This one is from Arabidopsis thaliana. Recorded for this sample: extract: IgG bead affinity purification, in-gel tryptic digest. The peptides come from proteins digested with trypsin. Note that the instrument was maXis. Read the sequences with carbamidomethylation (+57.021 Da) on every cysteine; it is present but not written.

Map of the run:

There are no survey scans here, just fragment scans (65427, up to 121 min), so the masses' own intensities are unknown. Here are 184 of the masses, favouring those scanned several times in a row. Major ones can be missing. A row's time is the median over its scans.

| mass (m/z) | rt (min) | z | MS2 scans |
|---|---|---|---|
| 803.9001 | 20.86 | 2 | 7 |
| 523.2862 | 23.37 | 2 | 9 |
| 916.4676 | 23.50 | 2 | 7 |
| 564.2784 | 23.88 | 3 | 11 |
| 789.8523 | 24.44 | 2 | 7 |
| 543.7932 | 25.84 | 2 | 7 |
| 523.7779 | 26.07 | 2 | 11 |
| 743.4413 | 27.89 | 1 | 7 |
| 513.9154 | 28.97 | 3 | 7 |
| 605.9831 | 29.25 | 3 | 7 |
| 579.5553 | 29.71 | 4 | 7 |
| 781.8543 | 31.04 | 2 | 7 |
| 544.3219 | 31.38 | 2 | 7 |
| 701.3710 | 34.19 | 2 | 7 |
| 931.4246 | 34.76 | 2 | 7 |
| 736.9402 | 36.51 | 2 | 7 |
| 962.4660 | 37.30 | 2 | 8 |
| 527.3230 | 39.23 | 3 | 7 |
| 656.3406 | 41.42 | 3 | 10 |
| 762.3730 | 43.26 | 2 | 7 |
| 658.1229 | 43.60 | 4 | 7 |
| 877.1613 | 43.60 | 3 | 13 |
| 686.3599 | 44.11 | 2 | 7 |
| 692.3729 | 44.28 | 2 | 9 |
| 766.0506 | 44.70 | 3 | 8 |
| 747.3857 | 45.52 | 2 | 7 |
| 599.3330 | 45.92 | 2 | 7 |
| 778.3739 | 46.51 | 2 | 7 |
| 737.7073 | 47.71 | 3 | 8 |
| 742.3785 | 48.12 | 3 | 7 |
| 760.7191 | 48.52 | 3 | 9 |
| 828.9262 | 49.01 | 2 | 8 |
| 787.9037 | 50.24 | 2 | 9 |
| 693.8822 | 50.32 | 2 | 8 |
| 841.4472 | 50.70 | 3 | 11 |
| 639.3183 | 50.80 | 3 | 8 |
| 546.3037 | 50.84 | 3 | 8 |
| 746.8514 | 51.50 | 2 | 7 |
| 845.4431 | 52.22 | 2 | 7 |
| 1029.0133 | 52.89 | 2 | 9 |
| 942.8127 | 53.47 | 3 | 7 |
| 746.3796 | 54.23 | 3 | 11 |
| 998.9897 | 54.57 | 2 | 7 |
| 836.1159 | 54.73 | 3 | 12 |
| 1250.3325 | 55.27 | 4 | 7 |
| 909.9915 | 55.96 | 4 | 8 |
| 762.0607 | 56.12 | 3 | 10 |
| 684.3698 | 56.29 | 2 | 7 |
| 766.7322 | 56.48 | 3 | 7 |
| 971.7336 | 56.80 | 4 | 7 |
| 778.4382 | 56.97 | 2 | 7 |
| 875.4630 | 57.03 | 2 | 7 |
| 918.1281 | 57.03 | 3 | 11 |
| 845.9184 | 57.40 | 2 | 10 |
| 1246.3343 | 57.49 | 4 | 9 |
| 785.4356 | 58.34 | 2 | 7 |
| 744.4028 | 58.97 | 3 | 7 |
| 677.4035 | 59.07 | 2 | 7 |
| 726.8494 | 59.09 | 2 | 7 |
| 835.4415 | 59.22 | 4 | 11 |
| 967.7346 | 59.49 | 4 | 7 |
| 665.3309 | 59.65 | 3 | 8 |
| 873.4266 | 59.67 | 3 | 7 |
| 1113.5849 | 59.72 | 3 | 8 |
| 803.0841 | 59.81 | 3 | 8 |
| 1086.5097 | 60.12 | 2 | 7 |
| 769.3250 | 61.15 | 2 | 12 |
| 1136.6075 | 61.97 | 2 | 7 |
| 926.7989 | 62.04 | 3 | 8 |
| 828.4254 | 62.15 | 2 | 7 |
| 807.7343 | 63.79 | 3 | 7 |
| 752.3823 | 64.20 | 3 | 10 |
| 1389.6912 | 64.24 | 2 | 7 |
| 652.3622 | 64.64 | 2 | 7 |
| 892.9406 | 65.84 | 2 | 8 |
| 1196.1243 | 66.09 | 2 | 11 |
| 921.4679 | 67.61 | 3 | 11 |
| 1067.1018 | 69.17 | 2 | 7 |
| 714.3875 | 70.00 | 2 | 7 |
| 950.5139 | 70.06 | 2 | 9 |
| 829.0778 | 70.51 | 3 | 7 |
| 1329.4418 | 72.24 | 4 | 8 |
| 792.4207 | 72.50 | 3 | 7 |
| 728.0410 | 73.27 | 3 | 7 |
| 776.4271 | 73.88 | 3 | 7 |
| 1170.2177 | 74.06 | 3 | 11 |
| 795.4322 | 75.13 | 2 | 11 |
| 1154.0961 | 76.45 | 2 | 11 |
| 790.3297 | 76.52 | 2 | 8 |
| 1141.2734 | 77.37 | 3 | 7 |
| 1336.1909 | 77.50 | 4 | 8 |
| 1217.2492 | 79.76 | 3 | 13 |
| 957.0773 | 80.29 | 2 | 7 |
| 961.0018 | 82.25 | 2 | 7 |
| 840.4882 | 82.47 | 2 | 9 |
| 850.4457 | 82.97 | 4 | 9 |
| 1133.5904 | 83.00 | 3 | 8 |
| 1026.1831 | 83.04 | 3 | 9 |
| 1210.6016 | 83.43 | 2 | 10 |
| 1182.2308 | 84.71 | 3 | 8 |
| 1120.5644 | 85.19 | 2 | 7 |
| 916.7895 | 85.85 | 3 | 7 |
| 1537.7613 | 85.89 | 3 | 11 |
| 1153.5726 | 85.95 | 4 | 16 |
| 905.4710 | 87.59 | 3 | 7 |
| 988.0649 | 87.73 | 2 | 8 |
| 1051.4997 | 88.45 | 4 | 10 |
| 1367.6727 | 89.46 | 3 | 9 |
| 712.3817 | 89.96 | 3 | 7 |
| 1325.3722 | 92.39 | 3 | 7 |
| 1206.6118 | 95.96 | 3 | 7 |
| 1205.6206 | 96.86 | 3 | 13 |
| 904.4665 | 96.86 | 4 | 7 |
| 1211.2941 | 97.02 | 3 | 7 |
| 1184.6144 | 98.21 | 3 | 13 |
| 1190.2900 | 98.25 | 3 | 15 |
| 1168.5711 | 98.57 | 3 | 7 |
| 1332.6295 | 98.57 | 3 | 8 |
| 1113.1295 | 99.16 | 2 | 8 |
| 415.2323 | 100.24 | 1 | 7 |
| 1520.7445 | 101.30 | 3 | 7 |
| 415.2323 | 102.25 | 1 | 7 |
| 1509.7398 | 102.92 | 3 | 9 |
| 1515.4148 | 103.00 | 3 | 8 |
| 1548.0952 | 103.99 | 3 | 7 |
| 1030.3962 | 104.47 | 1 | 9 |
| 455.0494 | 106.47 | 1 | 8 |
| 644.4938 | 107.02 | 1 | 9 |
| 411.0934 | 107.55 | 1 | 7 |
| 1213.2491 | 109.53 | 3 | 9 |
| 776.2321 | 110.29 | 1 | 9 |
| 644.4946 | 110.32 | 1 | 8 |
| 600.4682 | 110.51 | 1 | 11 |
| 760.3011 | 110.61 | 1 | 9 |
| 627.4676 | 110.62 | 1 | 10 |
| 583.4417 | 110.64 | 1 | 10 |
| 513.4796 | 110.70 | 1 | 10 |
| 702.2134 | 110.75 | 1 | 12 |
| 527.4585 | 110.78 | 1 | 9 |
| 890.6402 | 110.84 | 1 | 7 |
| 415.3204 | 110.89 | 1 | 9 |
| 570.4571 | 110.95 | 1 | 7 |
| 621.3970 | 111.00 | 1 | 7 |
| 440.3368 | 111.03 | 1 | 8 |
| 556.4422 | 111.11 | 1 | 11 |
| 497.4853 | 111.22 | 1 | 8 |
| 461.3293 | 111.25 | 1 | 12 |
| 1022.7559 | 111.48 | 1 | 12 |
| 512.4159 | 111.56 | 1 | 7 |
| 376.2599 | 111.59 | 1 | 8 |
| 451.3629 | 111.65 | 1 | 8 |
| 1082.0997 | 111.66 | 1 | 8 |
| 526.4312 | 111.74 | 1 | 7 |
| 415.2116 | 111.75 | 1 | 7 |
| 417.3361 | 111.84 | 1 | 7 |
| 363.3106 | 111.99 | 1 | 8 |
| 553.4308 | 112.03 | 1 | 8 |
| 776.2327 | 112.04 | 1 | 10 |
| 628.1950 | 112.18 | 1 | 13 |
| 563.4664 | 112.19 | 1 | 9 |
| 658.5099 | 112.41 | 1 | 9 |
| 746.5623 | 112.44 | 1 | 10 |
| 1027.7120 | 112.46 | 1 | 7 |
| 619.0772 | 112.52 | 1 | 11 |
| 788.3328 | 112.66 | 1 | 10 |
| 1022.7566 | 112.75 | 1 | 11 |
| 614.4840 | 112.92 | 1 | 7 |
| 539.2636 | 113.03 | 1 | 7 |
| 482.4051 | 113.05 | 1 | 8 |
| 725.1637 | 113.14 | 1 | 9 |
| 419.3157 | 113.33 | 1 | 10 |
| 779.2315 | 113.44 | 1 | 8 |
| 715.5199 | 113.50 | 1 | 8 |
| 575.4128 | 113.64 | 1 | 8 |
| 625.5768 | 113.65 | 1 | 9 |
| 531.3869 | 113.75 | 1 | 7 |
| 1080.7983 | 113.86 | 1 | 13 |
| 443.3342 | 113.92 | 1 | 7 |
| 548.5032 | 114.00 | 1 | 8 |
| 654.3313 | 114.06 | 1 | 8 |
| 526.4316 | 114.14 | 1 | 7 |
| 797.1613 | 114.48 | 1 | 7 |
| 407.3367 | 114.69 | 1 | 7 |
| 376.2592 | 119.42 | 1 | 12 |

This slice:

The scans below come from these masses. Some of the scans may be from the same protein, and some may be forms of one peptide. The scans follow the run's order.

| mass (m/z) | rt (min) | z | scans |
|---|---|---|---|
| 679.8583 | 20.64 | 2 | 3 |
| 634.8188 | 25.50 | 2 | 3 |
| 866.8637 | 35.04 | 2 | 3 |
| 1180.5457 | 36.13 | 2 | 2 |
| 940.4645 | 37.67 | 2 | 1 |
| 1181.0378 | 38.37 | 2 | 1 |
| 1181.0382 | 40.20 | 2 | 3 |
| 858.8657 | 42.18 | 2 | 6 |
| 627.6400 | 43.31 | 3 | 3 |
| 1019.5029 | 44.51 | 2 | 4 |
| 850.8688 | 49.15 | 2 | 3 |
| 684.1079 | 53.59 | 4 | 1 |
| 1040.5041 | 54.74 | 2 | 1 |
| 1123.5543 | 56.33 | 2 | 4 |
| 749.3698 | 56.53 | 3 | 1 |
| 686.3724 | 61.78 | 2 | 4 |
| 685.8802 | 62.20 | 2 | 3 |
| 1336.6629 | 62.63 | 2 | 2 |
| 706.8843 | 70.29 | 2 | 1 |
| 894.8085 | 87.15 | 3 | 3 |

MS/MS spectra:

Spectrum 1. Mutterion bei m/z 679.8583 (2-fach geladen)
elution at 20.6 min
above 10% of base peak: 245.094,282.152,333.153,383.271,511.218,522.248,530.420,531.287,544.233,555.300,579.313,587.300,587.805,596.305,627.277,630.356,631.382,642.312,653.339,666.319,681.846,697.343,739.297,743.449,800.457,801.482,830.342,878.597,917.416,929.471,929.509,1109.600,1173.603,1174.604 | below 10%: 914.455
Match: GKPM(ox)EGIVEQVR 0.99
From: Ribonuclease TUDOR 1 (TSN1, Q8VZG7) (or a close relative)
Assignments: 531.287 y4+, 555.300 y10-CH4SO++, 587.300 y10++, 587.805 y10++ isotope, 630.356 y5+, 743.449 y6+, 800.457 y7+, 929.509 y8+, 1109.600 y10-CH4SO+, 1173.603 y10+, 1174.604 y10+ isotope

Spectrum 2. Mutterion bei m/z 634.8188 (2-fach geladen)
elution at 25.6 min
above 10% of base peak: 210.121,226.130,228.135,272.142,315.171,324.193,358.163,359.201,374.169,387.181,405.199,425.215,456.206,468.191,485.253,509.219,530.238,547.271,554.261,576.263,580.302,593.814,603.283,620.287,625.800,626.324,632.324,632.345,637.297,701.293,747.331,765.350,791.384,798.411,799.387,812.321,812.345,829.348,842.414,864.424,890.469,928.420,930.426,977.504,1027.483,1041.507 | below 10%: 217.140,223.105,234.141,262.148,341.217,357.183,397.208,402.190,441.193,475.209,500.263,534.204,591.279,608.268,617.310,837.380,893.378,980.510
Match: QVIVQM(ox)EYSR 0.99
From: Ribonuclease TUDOR 1 (TSN1, Q8VZG7)
Assignments: 210.121 b2-H2O+, 228.135 b2+, 262.148 y2+, 324.193 b3-NH3+, 341.217 b3+, 425.215 y3+, 456.206 y7-NH3++, 554.261 y4+, 637.297 y5-CH4SO+, 701.293 y5+, 765.350 y6-CH4SO+, 812.321 y6-NH3+, 829.348 y6+, 864.424 y7-CH4SO+, 928.420 y7+, 977.504 y8-CH4SO+, 1041.507 y8+

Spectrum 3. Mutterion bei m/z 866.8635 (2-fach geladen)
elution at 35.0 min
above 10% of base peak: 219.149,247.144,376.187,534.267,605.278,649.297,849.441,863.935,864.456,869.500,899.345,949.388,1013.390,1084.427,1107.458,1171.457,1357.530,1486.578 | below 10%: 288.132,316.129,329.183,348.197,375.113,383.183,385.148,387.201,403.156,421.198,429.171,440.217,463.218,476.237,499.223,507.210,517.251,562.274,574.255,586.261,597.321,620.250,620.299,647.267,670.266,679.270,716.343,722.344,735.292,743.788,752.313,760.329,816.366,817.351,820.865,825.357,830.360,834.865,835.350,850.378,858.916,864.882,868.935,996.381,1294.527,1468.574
Match: FVEWSANM(ox)M(ox)EEEAK 0.99
From: Ribonuclease TUDOR 1 (TSN1, Q8VZG7)
Assignments: 219.149 a2+, 247.144 b2+, 288.132 int. EW-CO, 316.129 int. EW, 329.183 y3-H2O+, 348.197 a3+, 376.187 b3+, 476.237 y4+, 605.278 y5+, 649.297 b5+, 670.266 y11-H2O++, 679.270 y11++, 735.292 y6-NH3+, 743.788 y12++, 752.313 y6+, 816.366 b7-H2O+, 817.351 b7-NH3+, 834.865 precursor-CH4SO++, 835.350 y7-CH4SO+, 899.345 y7+, 949.388 y8-CH4SO+, 1013.390 y8+, 1084.427 y9+, 1107.458 y10-CH4SO+, 1171.457 y10+, 1357.530 y11+, 1468.574 y12-H2O+, 1486.578 y12+

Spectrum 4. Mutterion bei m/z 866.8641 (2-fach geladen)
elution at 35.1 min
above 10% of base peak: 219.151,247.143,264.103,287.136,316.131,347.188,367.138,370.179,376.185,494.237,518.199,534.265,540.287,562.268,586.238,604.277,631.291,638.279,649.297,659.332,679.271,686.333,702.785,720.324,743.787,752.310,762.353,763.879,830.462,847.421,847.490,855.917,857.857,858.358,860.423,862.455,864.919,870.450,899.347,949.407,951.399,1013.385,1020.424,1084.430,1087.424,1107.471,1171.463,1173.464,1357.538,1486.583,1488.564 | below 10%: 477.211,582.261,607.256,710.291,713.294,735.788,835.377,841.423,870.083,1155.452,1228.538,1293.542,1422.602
Same precursor as scan 3 and at about the same time. Shared peaks include scan 3's y7+, y8+, y9+, y10+, y11+, y11++, y12+ and y12++.
Match: FVEWSANM(ox)M(ox)EEEAK 0.99
From: Ribonuclease TUDOR 1 (TSN1, Q8VZG7)
Assignments: 219.151 a2+, 247.143 b2+, 347.188 y3+, 376.185 b3+, 562.268 b4+, 586.238 y10++, 631.291 b5-H2O+, 649.297 b5+, 679.271 y11++, 720.324 b6+, 743.787 y12++, 752.310 y6+, 857.857 precursor-H2O++, 858.358 precursor-NH3++, 899.347 y7+, 1013.385 y8+, 1020.424 y9-CH4SO+, 1084.430 y9+, 1171.463 y10+, 1293.542 y11-CH4SO+, 1357.538 y11+, 1486.583 y12+

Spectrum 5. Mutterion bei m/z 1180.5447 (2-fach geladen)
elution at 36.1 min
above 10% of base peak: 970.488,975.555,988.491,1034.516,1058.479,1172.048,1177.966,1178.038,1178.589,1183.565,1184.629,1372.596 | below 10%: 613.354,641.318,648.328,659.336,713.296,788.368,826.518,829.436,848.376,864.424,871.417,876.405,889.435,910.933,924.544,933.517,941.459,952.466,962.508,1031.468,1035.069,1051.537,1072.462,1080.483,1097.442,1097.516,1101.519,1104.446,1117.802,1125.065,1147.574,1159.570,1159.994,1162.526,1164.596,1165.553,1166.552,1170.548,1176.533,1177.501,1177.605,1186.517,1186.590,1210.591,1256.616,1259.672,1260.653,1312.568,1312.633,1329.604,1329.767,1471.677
Match: TTNGSVVETVPDEPNGDVSAESR 0.90
From: Ribonuclease TUDOR 1 (TSN1, Q8VZG7)
Assignments: 641.318 b7-H2O+, 648.328 y6+, 659.336 b7+, 788.368 b8+, 871.417 b9-H2O+, 889.435 b9+, 941.459 y18-H2O++, 970.488 b10-H2O+, 988.491 b10+, 1031.468 y10+, 1172.048 precursor-NH3++, 1183.565 b12-NH3+, 1312.568 b13-NH3+, 1329.604 b13+, 1372.596 y13+, 1471.677 y14+

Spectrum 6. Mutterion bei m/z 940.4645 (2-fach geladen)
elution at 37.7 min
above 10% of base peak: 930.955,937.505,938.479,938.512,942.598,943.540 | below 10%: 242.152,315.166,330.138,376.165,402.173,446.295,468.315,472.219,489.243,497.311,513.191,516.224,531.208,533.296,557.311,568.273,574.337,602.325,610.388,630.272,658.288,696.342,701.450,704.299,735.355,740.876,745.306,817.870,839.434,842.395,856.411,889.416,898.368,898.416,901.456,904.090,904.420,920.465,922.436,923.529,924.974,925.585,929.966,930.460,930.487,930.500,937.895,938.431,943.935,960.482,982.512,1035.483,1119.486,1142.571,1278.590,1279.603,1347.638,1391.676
Match: FNNLIGSVHYSDGETVK 0.90
From: Ribonuclease TUDOR 1 (TSN1, Q8VZG7)
Assignments: 376.165 b3+, 472.219 b4-NH3+, 489.243 b4+, 533.296 y5+, 574.337 a5+, 602.325 b5+, 696.342 y13++, 735.355 y7+, 817.870 b15++, 898.416 y8+, 982.512 b9+, 1035.483 y9+, 1278.590 y12+, 1347.638 b12+, 1391.676 y13+

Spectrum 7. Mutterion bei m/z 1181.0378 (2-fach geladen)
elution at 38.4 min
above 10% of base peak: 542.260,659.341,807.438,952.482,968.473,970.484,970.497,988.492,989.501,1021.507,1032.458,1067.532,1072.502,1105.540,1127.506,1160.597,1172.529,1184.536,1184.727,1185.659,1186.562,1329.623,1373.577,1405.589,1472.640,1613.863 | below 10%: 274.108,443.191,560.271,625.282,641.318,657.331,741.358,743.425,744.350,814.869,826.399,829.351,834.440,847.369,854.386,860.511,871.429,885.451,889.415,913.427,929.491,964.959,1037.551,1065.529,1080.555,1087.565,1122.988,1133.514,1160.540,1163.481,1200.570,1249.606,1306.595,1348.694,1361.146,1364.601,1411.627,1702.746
Against scan 5, this peptide measures about 0.99 Da heavier. Shared peaks include scan 5's b7+, b9+, b10+ and b13+. Shifted by that mass: scan 5's y10+ to 1032.458, y13+ to 1373.577, y14+ to 1472.640.
Match: TTNGSVVETVPDEPN(deam)GDVSAESR 0.65
From: Ribonuclease TUDOR 1 (TSN1, Q8VZG7), if the peptide is right
Assignments: 443.191 b5-H2O+, 542.260 b6-H2O+, 560.271 b6+, 641.318 b7-H2O+, 659.341 b7+, 871.429 b9-H2O+, 889.415 b9+, 970.484 b10-H2O+, 988.492 b10+, 1032.458 y10+, 1067.532 b11-H2O+, 1172.529 precursor-NH3++, 1200.570 b12+, 1329.623 b13+, 1373.577 y13+, 1472.640 y14+, 1702.746 y16+

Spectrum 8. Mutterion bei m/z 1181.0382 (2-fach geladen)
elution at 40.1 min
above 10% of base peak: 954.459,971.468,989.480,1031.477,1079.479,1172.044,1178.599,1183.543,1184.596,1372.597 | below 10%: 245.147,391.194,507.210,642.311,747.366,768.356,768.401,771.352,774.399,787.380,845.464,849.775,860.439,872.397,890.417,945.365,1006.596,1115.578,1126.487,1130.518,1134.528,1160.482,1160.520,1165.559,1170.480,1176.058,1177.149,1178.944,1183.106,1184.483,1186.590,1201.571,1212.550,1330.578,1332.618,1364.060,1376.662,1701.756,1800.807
Relative to scan 5, this peptide measures about 0.99 Da heavier. Recurring here: that scan's y10+ and y13+. Shifted by that mass: scan 5's b9+ to 890.417, b10+ to 989.480.
Match: TTN(deam)GSVVETVPDEPNGDVSAESR 0.80
From: Ribonuclease TUDOR 1 (TSN1, Q8VZG7), if the peptide is right
Assignments: 391.194 y3+, 642.311 b7-H2O+, 771.352 b8-H2O+, 872.397 b9-H2O+, 890.417 b9+, 971.468 b10-H2O+, 989.480 b10+, 1031.477 y10+, 1130.518 y22++, 1160.520 y11+, 1172.044 precursor-H2O++, 1183.543 b12-H2O+, 1201.571 b12+, 1372.597 y13+, 1701.756 y16+, 1800.807 y17+

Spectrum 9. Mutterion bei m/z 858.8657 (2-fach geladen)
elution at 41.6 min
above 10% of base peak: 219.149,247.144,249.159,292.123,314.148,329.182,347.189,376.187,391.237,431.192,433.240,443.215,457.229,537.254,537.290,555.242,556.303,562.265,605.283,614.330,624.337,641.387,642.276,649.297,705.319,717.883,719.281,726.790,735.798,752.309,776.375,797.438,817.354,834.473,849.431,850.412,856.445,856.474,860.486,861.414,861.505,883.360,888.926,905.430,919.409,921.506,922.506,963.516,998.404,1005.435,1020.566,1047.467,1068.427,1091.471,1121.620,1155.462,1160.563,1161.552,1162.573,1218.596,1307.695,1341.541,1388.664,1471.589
Against scan 3, this peptide measures about 16.00 Da lighter. Shared peaks include that scan's b2+, b3+, b5+, y5+ and y6+. Moved by the same mass, divided by the ion's charge: scan 3's y7+ to 883.360, y9+ to 1068.427, y10+ to 1155.462, y11+ to 1341.541, y12++ to 735.798.
Match: FVEWSANMM(ox)EEEAK 0.95
From: Ribonuclease TUDOR 1 (TSN1, Q8VZG7)
Assignments: 219.149 a2+, 247.144 b2+, 329.182 y3-H2O+, 347.189 y3+, 376.187 b3+, 562.265 b4+, 605.283 y5+, 649.297 b5+, 726.790 y12-H2O++, 735.798 y12++, 752.309 y6+, 817.354 b7-NH3+, 883.360 y7+, 1068.427 y9+, 1091.471 y10-CH4SO+, 1155.462 y10+, 1341.541 y11+
Further peaks fit a co-eluting peptide: VLDDLIQNENETANK [z=2] - 433.240 y4+, 443.215 b4+, 797.438 b7+, 919.409 y8+, 1047.467 y9+, 1388.664 y12+

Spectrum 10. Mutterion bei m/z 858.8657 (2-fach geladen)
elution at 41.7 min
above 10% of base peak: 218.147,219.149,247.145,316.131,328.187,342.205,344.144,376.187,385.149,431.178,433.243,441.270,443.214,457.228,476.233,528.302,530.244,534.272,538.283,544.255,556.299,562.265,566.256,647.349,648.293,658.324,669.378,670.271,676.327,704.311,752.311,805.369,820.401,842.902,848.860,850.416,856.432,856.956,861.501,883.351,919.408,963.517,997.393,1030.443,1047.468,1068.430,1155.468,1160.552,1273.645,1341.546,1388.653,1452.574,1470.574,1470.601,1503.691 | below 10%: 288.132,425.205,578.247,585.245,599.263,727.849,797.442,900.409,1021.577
The same precursor as scan 9 and at about the same time. Shared peaks include scan 9's b2+, b3+, b4+, y6+, y7+, y9+, y10+ and y11+.
Match: FVEWSANMM(ox)EEEAK 0.98
From: Ribonuclease TUDOR 1 (TSN1, Q8VZG7)
Assignments: 218.147 y2+, 219.149 a2+, 247.145 b2+, 376.187 b3+, 476.233 y4+, 534.272 a4+, 544.255 b4-H2O+, 562.265 b4+, 752.311 y6+, 883.351 y7+, 997.393 y8+, 1068.430 y9+, 1155.468 y10+, 1341.546 y11+, 1452.574 y12-H2O+, 1470.601 y12+
Further peaks fit a co-eluting peptide: VLDDLIQNENETANK [z=2] - 328.187 b3+, 433.243 y4+, 443.214 b4+, 556.299 b5+, 669.378 b6+, 676.327 y6+, 797.442 b7+, 805.369 y7+, 919.408 y8+, 1047.468 y9+, 1160.552 y10+, 1388.653 y12+, 1503.691 y13+

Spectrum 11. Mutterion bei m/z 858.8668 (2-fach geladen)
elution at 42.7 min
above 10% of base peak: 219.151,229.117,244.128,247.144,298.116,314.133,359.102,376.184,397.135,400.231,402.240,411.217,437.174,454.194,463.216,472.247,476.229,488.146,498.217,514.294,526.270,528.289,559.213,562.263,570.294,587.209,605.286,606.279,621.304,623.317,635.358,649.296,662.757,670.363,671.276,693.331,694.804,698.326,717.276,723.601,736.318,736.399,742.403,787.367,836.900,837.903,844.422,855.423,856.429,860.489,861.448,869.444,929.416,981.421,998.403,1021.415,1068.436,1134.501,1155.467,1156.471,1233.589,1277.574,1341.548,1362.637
Same precursor as scan 9. A modification may sit on another residue here, which would move the fragments between the two sites. The peaks in common include scan 9's b2+, b3+, b4+, b5+, y5+, y9+, y10+ and y11+.
Match: FVEWSANM(ox)MEEEAK 0.95
From: Ribonuclease TUDOR 1 (TSN1, Q8VZG7)
Assignments: 219.151 a2+, 247.144 b2+, 376.184 b3+, 476.229 y4+, 562.263 b4+, 605.286 y5+, 621.304 a5+, 649.296 b5+, 662.757 y11-NH3++, 671.276 y11++, 736.318 y6+, 981.421 b8+, 1068.436 y9+, 1155.467 y10+, 1341.548 y11+

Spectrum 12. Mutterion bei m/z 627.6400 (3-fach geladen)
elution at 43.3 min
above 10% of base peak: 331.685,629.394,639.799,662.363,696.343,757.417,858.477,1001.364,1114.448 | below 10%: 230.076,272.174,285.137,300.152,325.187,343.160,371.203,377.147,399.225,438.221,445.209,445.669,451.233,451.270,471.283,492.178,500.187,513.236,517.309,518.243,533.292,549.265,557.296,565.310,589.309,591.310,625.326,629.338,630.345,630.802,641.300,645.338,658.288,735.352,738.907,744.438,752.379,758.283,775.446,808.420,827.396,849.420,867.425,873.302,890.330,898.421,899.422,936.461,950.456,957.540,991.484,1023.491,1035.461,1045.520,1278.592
Match: FN(deam)NLIGSVHYSDGETVK 0.45; alternatively FNN(deam)LIGSVHYSDGETVK 0.40
The site of the modification is ambiguous.
From: Ribonuclease TUDOR 1 (TSN1, Q8VZG7)
Assignments (top candidate): 377.147 b3+, 518.243 y9++, 533.292 y5+, 630.802 y12-H2O++, 639.799 y12++, 696.343 y13++, 735.352 y7+, 867.425 y16++, 898.421 y8+, 1035.461 y9+, 1278.592 y12+

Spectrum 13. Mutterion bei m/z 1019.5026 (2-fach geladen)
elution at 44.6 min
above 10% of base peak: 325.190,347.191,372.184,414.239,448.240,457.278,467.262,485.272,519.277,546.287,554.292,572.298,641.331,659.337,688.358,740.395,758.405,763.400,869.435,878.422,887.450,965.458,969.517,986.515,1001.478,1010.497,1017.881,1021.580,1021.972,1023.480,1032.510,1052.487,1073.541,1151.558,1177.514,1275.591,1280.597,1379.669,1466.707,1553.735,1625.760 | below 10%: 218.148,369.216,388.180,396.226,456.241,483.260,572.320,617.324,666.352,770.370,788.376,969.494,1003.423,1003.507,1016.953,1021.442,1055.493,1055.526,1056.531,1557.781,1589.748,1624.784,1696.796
Match: LAASAASSVEVSSDPFATEAK 0.99
From: Ribonuclease TUDOR 1 (TSN1, Q8VZG7)
Assignments: 218.148 y2+, 325.190 b4-H2O+, 347.191 y3+, 396.226 b5-H2O+, 414.239 b5+, 448.240 y4+, 457.278 a6+, 467.262 b6-H2O+, 485.272 b6+, 519.277 y5+, 554.292 b7-H2O+, 572.298 b7+, 641.331 b8-H2O+, 659.337 b8+, 666.352 y6+, 740.395 b9-H2O+, 758.405 b9+, 763.400 y7+, 869.435 b10-H2O+, 878.422 y8+, 887.450 b10+, 965.458 y9+, 986.515 b11+, 1010.497 precursor-H2O++, 1052.487 y10+, 1055.526 b12-H2O+, 1056.531 b12-H2O+ isotope, 1073.541 b12+, 1151.558 y11+, 1275.591 b14+, 1280.597 y12+, 1379.669 y13+, 1466.707 y14+, 1553.735 y15+, 1624.784 y16+

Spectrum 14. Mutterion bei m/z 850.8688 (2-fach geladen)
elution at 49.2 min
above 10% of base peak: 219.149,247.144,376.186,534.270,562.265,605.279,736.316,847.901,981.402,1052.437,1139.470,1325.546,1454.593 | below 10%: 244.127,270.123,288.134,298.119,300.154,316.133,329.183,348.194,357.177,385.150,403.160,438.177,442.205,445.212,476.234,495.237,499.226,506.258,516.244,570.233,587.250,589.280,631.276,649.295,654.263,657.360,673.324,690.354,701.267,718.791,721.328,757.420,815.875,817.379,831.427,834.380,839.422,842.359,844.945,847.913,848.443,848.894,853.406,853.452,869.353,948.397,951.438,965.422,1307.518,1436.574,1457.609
Against scan 9, this peptide measures about 15.99 Da lighter. Shared peaks include scan 9's b2+, b3+, b4+, b5+ and y5+. Moved by the same mass: scan 9's y6+ to 736.316, y9+ to 1052.437, y10+ to 1139.470, y11+ to 1325.546.
Match: FVEWSANMMEEEAK 0.99
From: Ribonuclease TUDOR 1 (TSN1, Q8VZG7)
Assignments: 219.149 a2+, 247.144 b2+, 329.183 y3-H2O+, 348.194 a3+, 376.186 b3+, 385.150 int. EWS-H2O, 403.160 int. EWS, 476.234 y4+, 534.270 a4+, 562.265 b4+, 570.233 y10++, 605.279 y5+, 649.295 b5+, 718.791 y12-H2O++, 736.316 y6+, 834.380 b7+, 842.359 precursor-NH3++, 948.397 b8-NH3+, 965.422 b8+, 981.402 y8+, 1052.437 y9+, 1139.470 y10+, 1325.546 y11+, 1436.574 y12-H2O+, 1454.593 y12+

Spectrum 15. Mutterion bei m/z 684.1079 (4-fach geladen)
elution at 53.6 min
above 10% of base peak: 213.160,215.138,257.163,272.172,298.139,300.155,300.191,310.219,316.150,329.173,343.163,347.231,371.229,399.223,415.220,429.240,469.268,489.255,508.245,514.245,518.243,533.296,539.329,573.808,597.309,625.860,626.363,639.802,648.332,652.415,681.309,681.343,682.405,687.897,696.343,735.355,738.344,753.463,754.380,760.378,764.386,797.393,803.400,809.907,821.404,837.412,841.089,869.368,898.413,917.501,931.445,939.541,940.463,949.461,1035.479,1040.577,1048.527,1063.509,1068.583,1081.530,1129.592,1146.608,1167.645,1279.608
Against scan 6, the neutral mass is about 853.49 Da heavier. Recurring here: scan 6's y5+, y7+, y8+, y9+ and y13++.
Match: IVLEGVDKFNNLIGSVHYSDGETVK 0.99
From: Ribonuclease TUDOR 1 (TSN1, Q8VZG7)
Assignments: 213.160 b2+, 300.155 int. LEG, 316.150 y6-NH3++, 347.231 y3+, 371.229 int. LIGS, 399.223 int. VLEG, 518.243 y9++, 533.296 y5+, 639.802 y12++, 648.332 y6+, 696.343 y13++, 735.355 y7+, 760.378 y21+++, 803.400 y22+++, 809.907 y15++, 841.089 y23+++, 898.413 y8+, 931.445 y17-H2O++, 940.463 y17++, 1035.479 y9+, 1129.592 b21++

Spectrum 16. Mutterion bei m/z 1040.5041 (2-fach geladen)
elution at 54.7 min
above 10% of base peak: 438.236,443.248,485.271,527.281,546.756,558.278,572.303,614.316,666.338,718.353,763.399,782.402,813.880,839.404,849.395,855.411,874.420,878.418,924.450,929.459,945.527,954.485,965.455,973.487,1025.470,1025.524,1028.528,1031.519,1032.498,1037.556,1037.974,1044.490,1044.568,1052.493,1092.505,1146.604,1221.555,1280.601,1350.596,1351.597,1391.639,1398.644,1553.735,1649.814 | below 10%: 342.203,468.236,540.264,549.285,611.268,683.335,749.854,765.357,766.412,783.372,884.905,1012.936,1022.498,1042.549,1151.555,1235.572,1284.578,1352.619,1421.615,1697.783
Match: (ac)-LAASAASSVEVSSDPFATEAK 0.35
From: Ribonuclease TUDOR 1 (TSN1, Q8VZG7), if the peptide is right
Assignments: 438.236 b5-H2O+, 527.281 b6+, 614.316 b7+, 666.338 y6+, 683.335 b8-H2O+, 763.399 y7+, 782.402 b9-H2O+, 839.404 y17-H2O++, 878.418 y8+, 929.459 b10+, 965.455 y9+, 1028.528 b11+, 1052.493 y10+, 1151.555 y11+, 1280.601 y12+, 1553.735 y15+

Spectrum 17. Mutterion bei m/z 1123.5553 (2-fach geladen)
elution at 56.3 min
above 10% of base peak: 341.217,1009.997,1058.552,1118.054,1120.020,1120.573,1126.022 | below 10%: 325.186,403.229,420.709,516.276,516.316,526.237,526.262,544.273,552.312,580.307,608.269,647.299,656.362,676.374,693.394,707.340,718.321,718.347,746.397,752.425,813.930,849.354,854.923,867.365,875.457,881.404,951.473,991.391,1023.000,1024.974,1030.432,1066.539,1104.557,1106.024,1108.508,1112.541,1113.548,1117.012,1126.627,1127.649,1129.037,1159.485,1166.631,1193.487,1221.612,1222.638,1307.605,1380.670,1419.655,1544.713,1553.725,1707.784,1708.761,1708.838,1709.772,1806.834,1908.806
Match: NLPPSAIGDSAGFDAM(ox)GLLAANK 0.90
From: Ribonuclease TUDOR 1 (TSN1, Q8VZG7)
Assignments: 325.186 b3+, 403.229 y4+, 516.316 y5+, 552.312 a6+, 580.307 b6+, 676.374 b7-NH3+, 693.394 b7+, 1009.997 y21++, 1066.539 y22++, 1553.725 y16+

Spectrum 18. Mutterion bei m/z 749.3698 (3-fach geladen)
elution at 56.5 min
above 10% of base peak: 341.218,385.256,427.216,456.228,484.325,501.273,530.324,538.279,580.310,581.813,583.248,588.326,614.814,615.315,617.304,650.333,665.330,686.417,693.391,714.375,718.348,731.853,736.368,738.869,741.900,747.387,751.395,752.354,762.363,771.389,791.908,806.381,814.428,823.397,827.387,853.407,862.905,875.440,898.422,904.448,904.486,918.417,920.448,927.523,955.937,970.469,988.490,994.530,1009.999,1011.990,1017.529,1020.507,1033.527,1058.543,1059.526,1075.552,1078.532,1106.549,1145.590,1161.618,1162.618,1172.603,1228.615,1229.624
The same neutral mass as scan 17, at another charge and at about the same time. Shared peaks include that scan's b6+, b7+ and y21++.
Match: NLPPSAIGDSAGFDAM(ox)GLLAANK 0.60
From: Ribonuclease TUDOR 1 (TSN1, Q8VZG7), if the peptide is right
Assignments: 580.310 b6+, 686.417 y7+, 693.391 b7+, 904.448 y19-NH3++, 904.486 y9+, 1009.999 y21++

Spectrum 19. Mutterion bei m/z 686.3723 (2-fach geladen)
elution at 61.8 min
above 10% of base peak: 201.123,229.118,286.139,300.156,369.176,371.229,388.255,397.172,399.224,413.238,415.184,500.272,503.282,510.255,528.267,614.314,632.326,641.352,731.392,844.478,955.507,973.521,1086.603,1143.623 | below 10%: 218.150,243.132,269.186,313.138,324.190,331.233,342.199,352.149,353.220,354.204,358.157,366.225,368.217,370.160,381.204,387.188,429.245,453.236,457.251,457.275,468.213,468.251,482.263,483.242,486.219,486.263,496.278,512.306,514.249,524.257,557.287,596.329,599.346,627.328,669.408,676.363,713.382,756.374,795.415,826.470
Match: DLGLELVEN(deam)GLAK 0.99
From: Ribonuclease TUDOR 1 (TSN1, Q8VZG7) (or a close relative)
Assignments: 201.123 a2+, 218.150 y2+, 229.118 b2+, 243.132 int. LE, 286.139 b3+, 300.156 int. GLE, 331.233 y3+, 371.229 y4-NH3+, 388.255 y4+, 399.224 b4+, 413.238 int. LGLE, 415.184 int. EN(deam)GL, 500.272 a5+, 503.282 y5+, 510.255 b5-H2O+, 528.267 b5+, 614.314 y6-H2O+, 632.326 y6+, 641.352 b6+, 713.382 y7-H2O+, 731.392 y7+, 826.470 y8-H2O+, 844.478 y8+, 955.507 y9-H2O+, 973.521 y9+, 1086.603 y10+, 1143.623 y11+

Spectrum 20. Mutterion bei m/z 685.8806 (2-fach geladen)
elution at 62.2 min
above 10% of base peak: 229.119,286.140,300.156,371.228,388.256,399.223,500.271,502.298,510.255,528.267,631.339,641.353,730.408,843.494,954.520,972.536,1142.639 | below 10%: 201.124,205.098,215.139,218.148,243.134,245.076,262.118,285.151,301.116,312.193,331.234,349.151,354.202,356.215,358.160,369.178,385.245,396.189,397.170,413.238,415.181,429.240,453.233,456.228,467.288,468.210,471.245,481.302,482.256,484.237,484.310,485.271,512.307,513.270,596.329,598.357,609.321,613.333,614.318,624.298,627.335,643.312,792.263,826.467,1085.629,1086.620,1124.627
Relative to scan 19, this peptide measures about 0.98 Da lighter. The peaks in common include scan 19's b2+, b3+, b4+, b5+, b6+, y2+, y3+ and y4+. Shifted by that mass: that scan's y5+ to 502.298, y6+ to 631.339, y7+ to 730.408, y8+ to 843.494, y9+ to 972.536.
Match: DLGLELVENGLAK 0.99
From: Ribonuclease TUDOR 1 (TSN1, Q8VZG7) (or a close relative)
Assignments: 201.124 a2+, 215.139 int. LE-CO, 218.148 y2+, 229.119 b2+, 243.134 int. LE, 286.140 b3+, 300.156 int. GLE, 301.116 int. ENG, 331.234 y3+, 356.215 int. LEL, 371.228 y4-NH3+, 388.256 y4+, 399.223 b4+, 413.238 int. LGLE, 471.245 int. ELVE, 485.271 y5-NH3+, 500.271 a5+, 502.298 y5+, 510.255 b5-H2O+, 528.267 b5+, 613.333 y6-H2O+, 614.318 y6-NH3+, 631.339 y6+, 641.353 b6+, 730.408 y7+, 826.467 y8-NH3+, 843.494 y8+, 954.520 y9-H2O+, 972.536 y9+, 1085.629 y10+, 1124.627 y11-H2O+, 1142.639 y11+

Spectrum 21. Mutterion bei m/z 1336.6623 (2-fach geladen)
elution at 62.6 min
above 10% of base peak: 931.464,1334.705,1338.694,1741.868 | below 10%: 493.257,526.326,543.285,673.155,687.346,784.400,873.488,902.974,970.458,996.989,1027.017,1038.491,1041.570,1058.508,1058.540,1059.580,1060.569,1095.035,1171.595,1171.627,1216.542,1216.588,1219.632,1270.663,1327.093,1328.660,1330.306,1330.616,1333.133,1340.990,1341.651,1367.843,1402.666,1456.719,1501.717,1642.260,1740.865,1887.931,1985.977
Match: VVEVVSGDCLIVADDAVPFGSPAAER 0.90
From: Ribonuclease TUDOR 1 (TSN1, Q8VZG7)
Assignments: 526.326 b5+, 543.285 y5+, 687.346 y7+, 931.464 y9+, 1058.508 b10+, 1171.595 b11+, 1216.588 y12+, 1270.663 b12+, 1402.666 y14+, 1456.719 b14+, 1501.717 y15+, 1741.868 b17+, 1887.931 y18+, 1985.977 b19+

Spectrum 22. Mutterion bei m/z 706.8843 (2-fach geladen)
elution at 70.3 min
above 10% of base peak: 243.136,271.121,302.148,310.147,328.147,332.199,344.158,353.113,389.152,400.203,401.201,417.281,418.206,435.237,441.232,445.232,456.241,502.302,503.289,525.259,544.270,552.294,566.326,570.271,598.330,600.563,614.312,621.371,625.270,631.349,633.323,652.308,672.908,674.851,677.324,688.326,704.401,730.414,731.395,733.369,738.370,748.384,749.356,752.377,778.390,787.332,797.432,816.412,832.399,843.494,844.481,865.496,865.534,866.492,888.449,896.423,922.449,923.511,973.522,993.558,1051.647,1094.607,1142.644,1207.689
Relative to scan 20, the neutral mass is about 42.01 Da heavier. Shared peaks include that scan's y5+, y6+, y7+, y8+ and y11+. Shifted by that mass: that scan's b3+ to 328.147, b4+ to 441.232, b5+ to 570.271.
Match: (ac)-DLGLELVENGLAK 0.85
From: Ribonuclease TUDOR 1 (TSN1, Q8VZG7) (or a close relative)
Assignments: 243.136 a2+, 328.147 b3+, 441.232 b4+, 502.302 y5+, 570.271 b5+, 614.312 y6-NH3+, 631.349 y6+, 730.414 y7+, 843.494 y8+, 1142.644 y11+

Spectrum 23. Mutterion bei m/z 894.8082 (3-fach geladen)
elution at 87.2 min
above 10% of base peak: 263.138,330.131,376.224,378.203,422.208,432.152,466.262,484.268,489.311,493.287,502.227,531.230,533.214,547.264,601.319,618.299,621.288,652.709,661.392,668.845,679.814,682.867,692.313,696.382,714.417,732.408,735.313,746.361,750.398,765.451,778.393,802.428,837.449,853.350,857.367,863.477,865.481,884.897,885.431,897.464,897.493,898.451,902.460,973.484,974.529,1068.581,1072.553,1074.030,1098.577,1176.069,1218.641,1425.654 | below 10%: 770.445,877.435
Match: VYLLPEFQFVQVFVAGVQAPSMGR 0.90
From: Ribonuclease TUDOR 1 (TSN1, Q8VZG7)
Assignments: 263.138 b2+, 376.224 b3+, 489.311 b4+, 502.227 int. PEFQ, 547.264 y5+, 618.299 y6+, 746.361 y7+, 885.431 y9-NH3+, 902.460 y9+, 973.484 y10+, 1072.553 y11+, 1218.641 b10-H2O+

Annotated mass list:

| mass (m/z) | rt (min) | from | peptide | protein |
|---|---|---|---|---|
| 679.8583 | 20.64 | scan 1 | GKPM(ox)EGIVEQVR | TSN1 (or a close relative) |
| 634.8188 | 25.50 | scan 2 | QVIVQM(ox)EYSR | TSN1 |
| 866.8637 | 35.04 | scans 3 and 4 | FVEWSANM(ox)M(ox)EEEAK | TSN1 |
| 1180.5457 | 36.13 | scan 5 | TTNGSVVETVPDEPNGDVSAESR | TSN1 |
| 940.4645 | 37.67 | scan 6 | FNNLIGSVHYSDGETVK | TSN1 |
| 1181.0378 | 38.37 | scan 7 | TTNGSVVETVPDEPN(deam)GDVSAESR (uncertain) | TSN1, if the peptide is right |
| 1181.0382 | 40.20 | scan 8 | TTN(deam)GSVVETVPDEPNGDVSAESR (uncertain) | TSN1, if the peptide is right |
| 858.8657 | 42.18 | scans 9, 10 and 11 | FVEWSANMM(ox)EEEAK | TSN1 |
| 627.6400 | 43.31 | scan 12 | FN(deam)NLIGSVHYSDGETVK (site uncertain) | TSN1 |
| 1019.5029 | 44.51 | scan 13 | LAASAASSVEVSSDPFATEAK | TSN1 |
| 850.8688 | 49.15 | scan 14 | FVEWSANMMEEEAK | TSN1 |
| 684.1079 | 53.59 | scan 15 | IVLEGVDKFNNLIGSVHYSDGETVK | TSN1 |
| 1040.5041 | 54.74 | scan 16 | (ac)-LAASAASSVEVSSDPFATEAK (only a guess) | TSN1, if the peptide is right |
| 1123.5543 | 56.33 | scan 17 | NLPPSAIGDSAGFDAM(ox)GLLAANK | TSN1 |
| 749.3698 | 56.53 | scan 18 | NLPPSAIGDSAGFDAM(ox)GLLAANK (uncertain) | TSN1, if the peptide is right |
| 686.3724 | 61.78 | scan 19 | DLGLELVEN(deam)GLAK | TSN1 (or a close relative) |
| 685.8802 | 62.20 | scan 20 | DLGLELVENGLAK | TSN1 (or a close relative) |
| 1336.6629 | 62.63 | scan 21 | VVEVVSGDCLIVADDAVPFGSPAAER | TSN1 |
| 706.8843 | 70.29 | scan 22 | (ac)-DLGLELVENGLAK | TSN1 (or a close relative) |
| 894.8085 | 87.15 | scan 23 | VYLLPEFQFVQVFVAGVQAPSMGR | TSN1 |

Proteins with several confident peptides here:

- Scans 1, 2, 3, 4, 5, 6, 9, 10, 11, 12, 13, 14, 15, 17, 19, 20, 21, 22 and 23: 11 peptides of Ribonuclease TUDOR 1 (TSN1, Q8VZG7). These scans cover residues 162-196, 203-226, 228-250, 259-279, 293-344, 384-409 and 449-458 of its 991 residues. 2 of the peptides could also come from a close relative. Scans 7, 8, 16 and 18 may belong here too.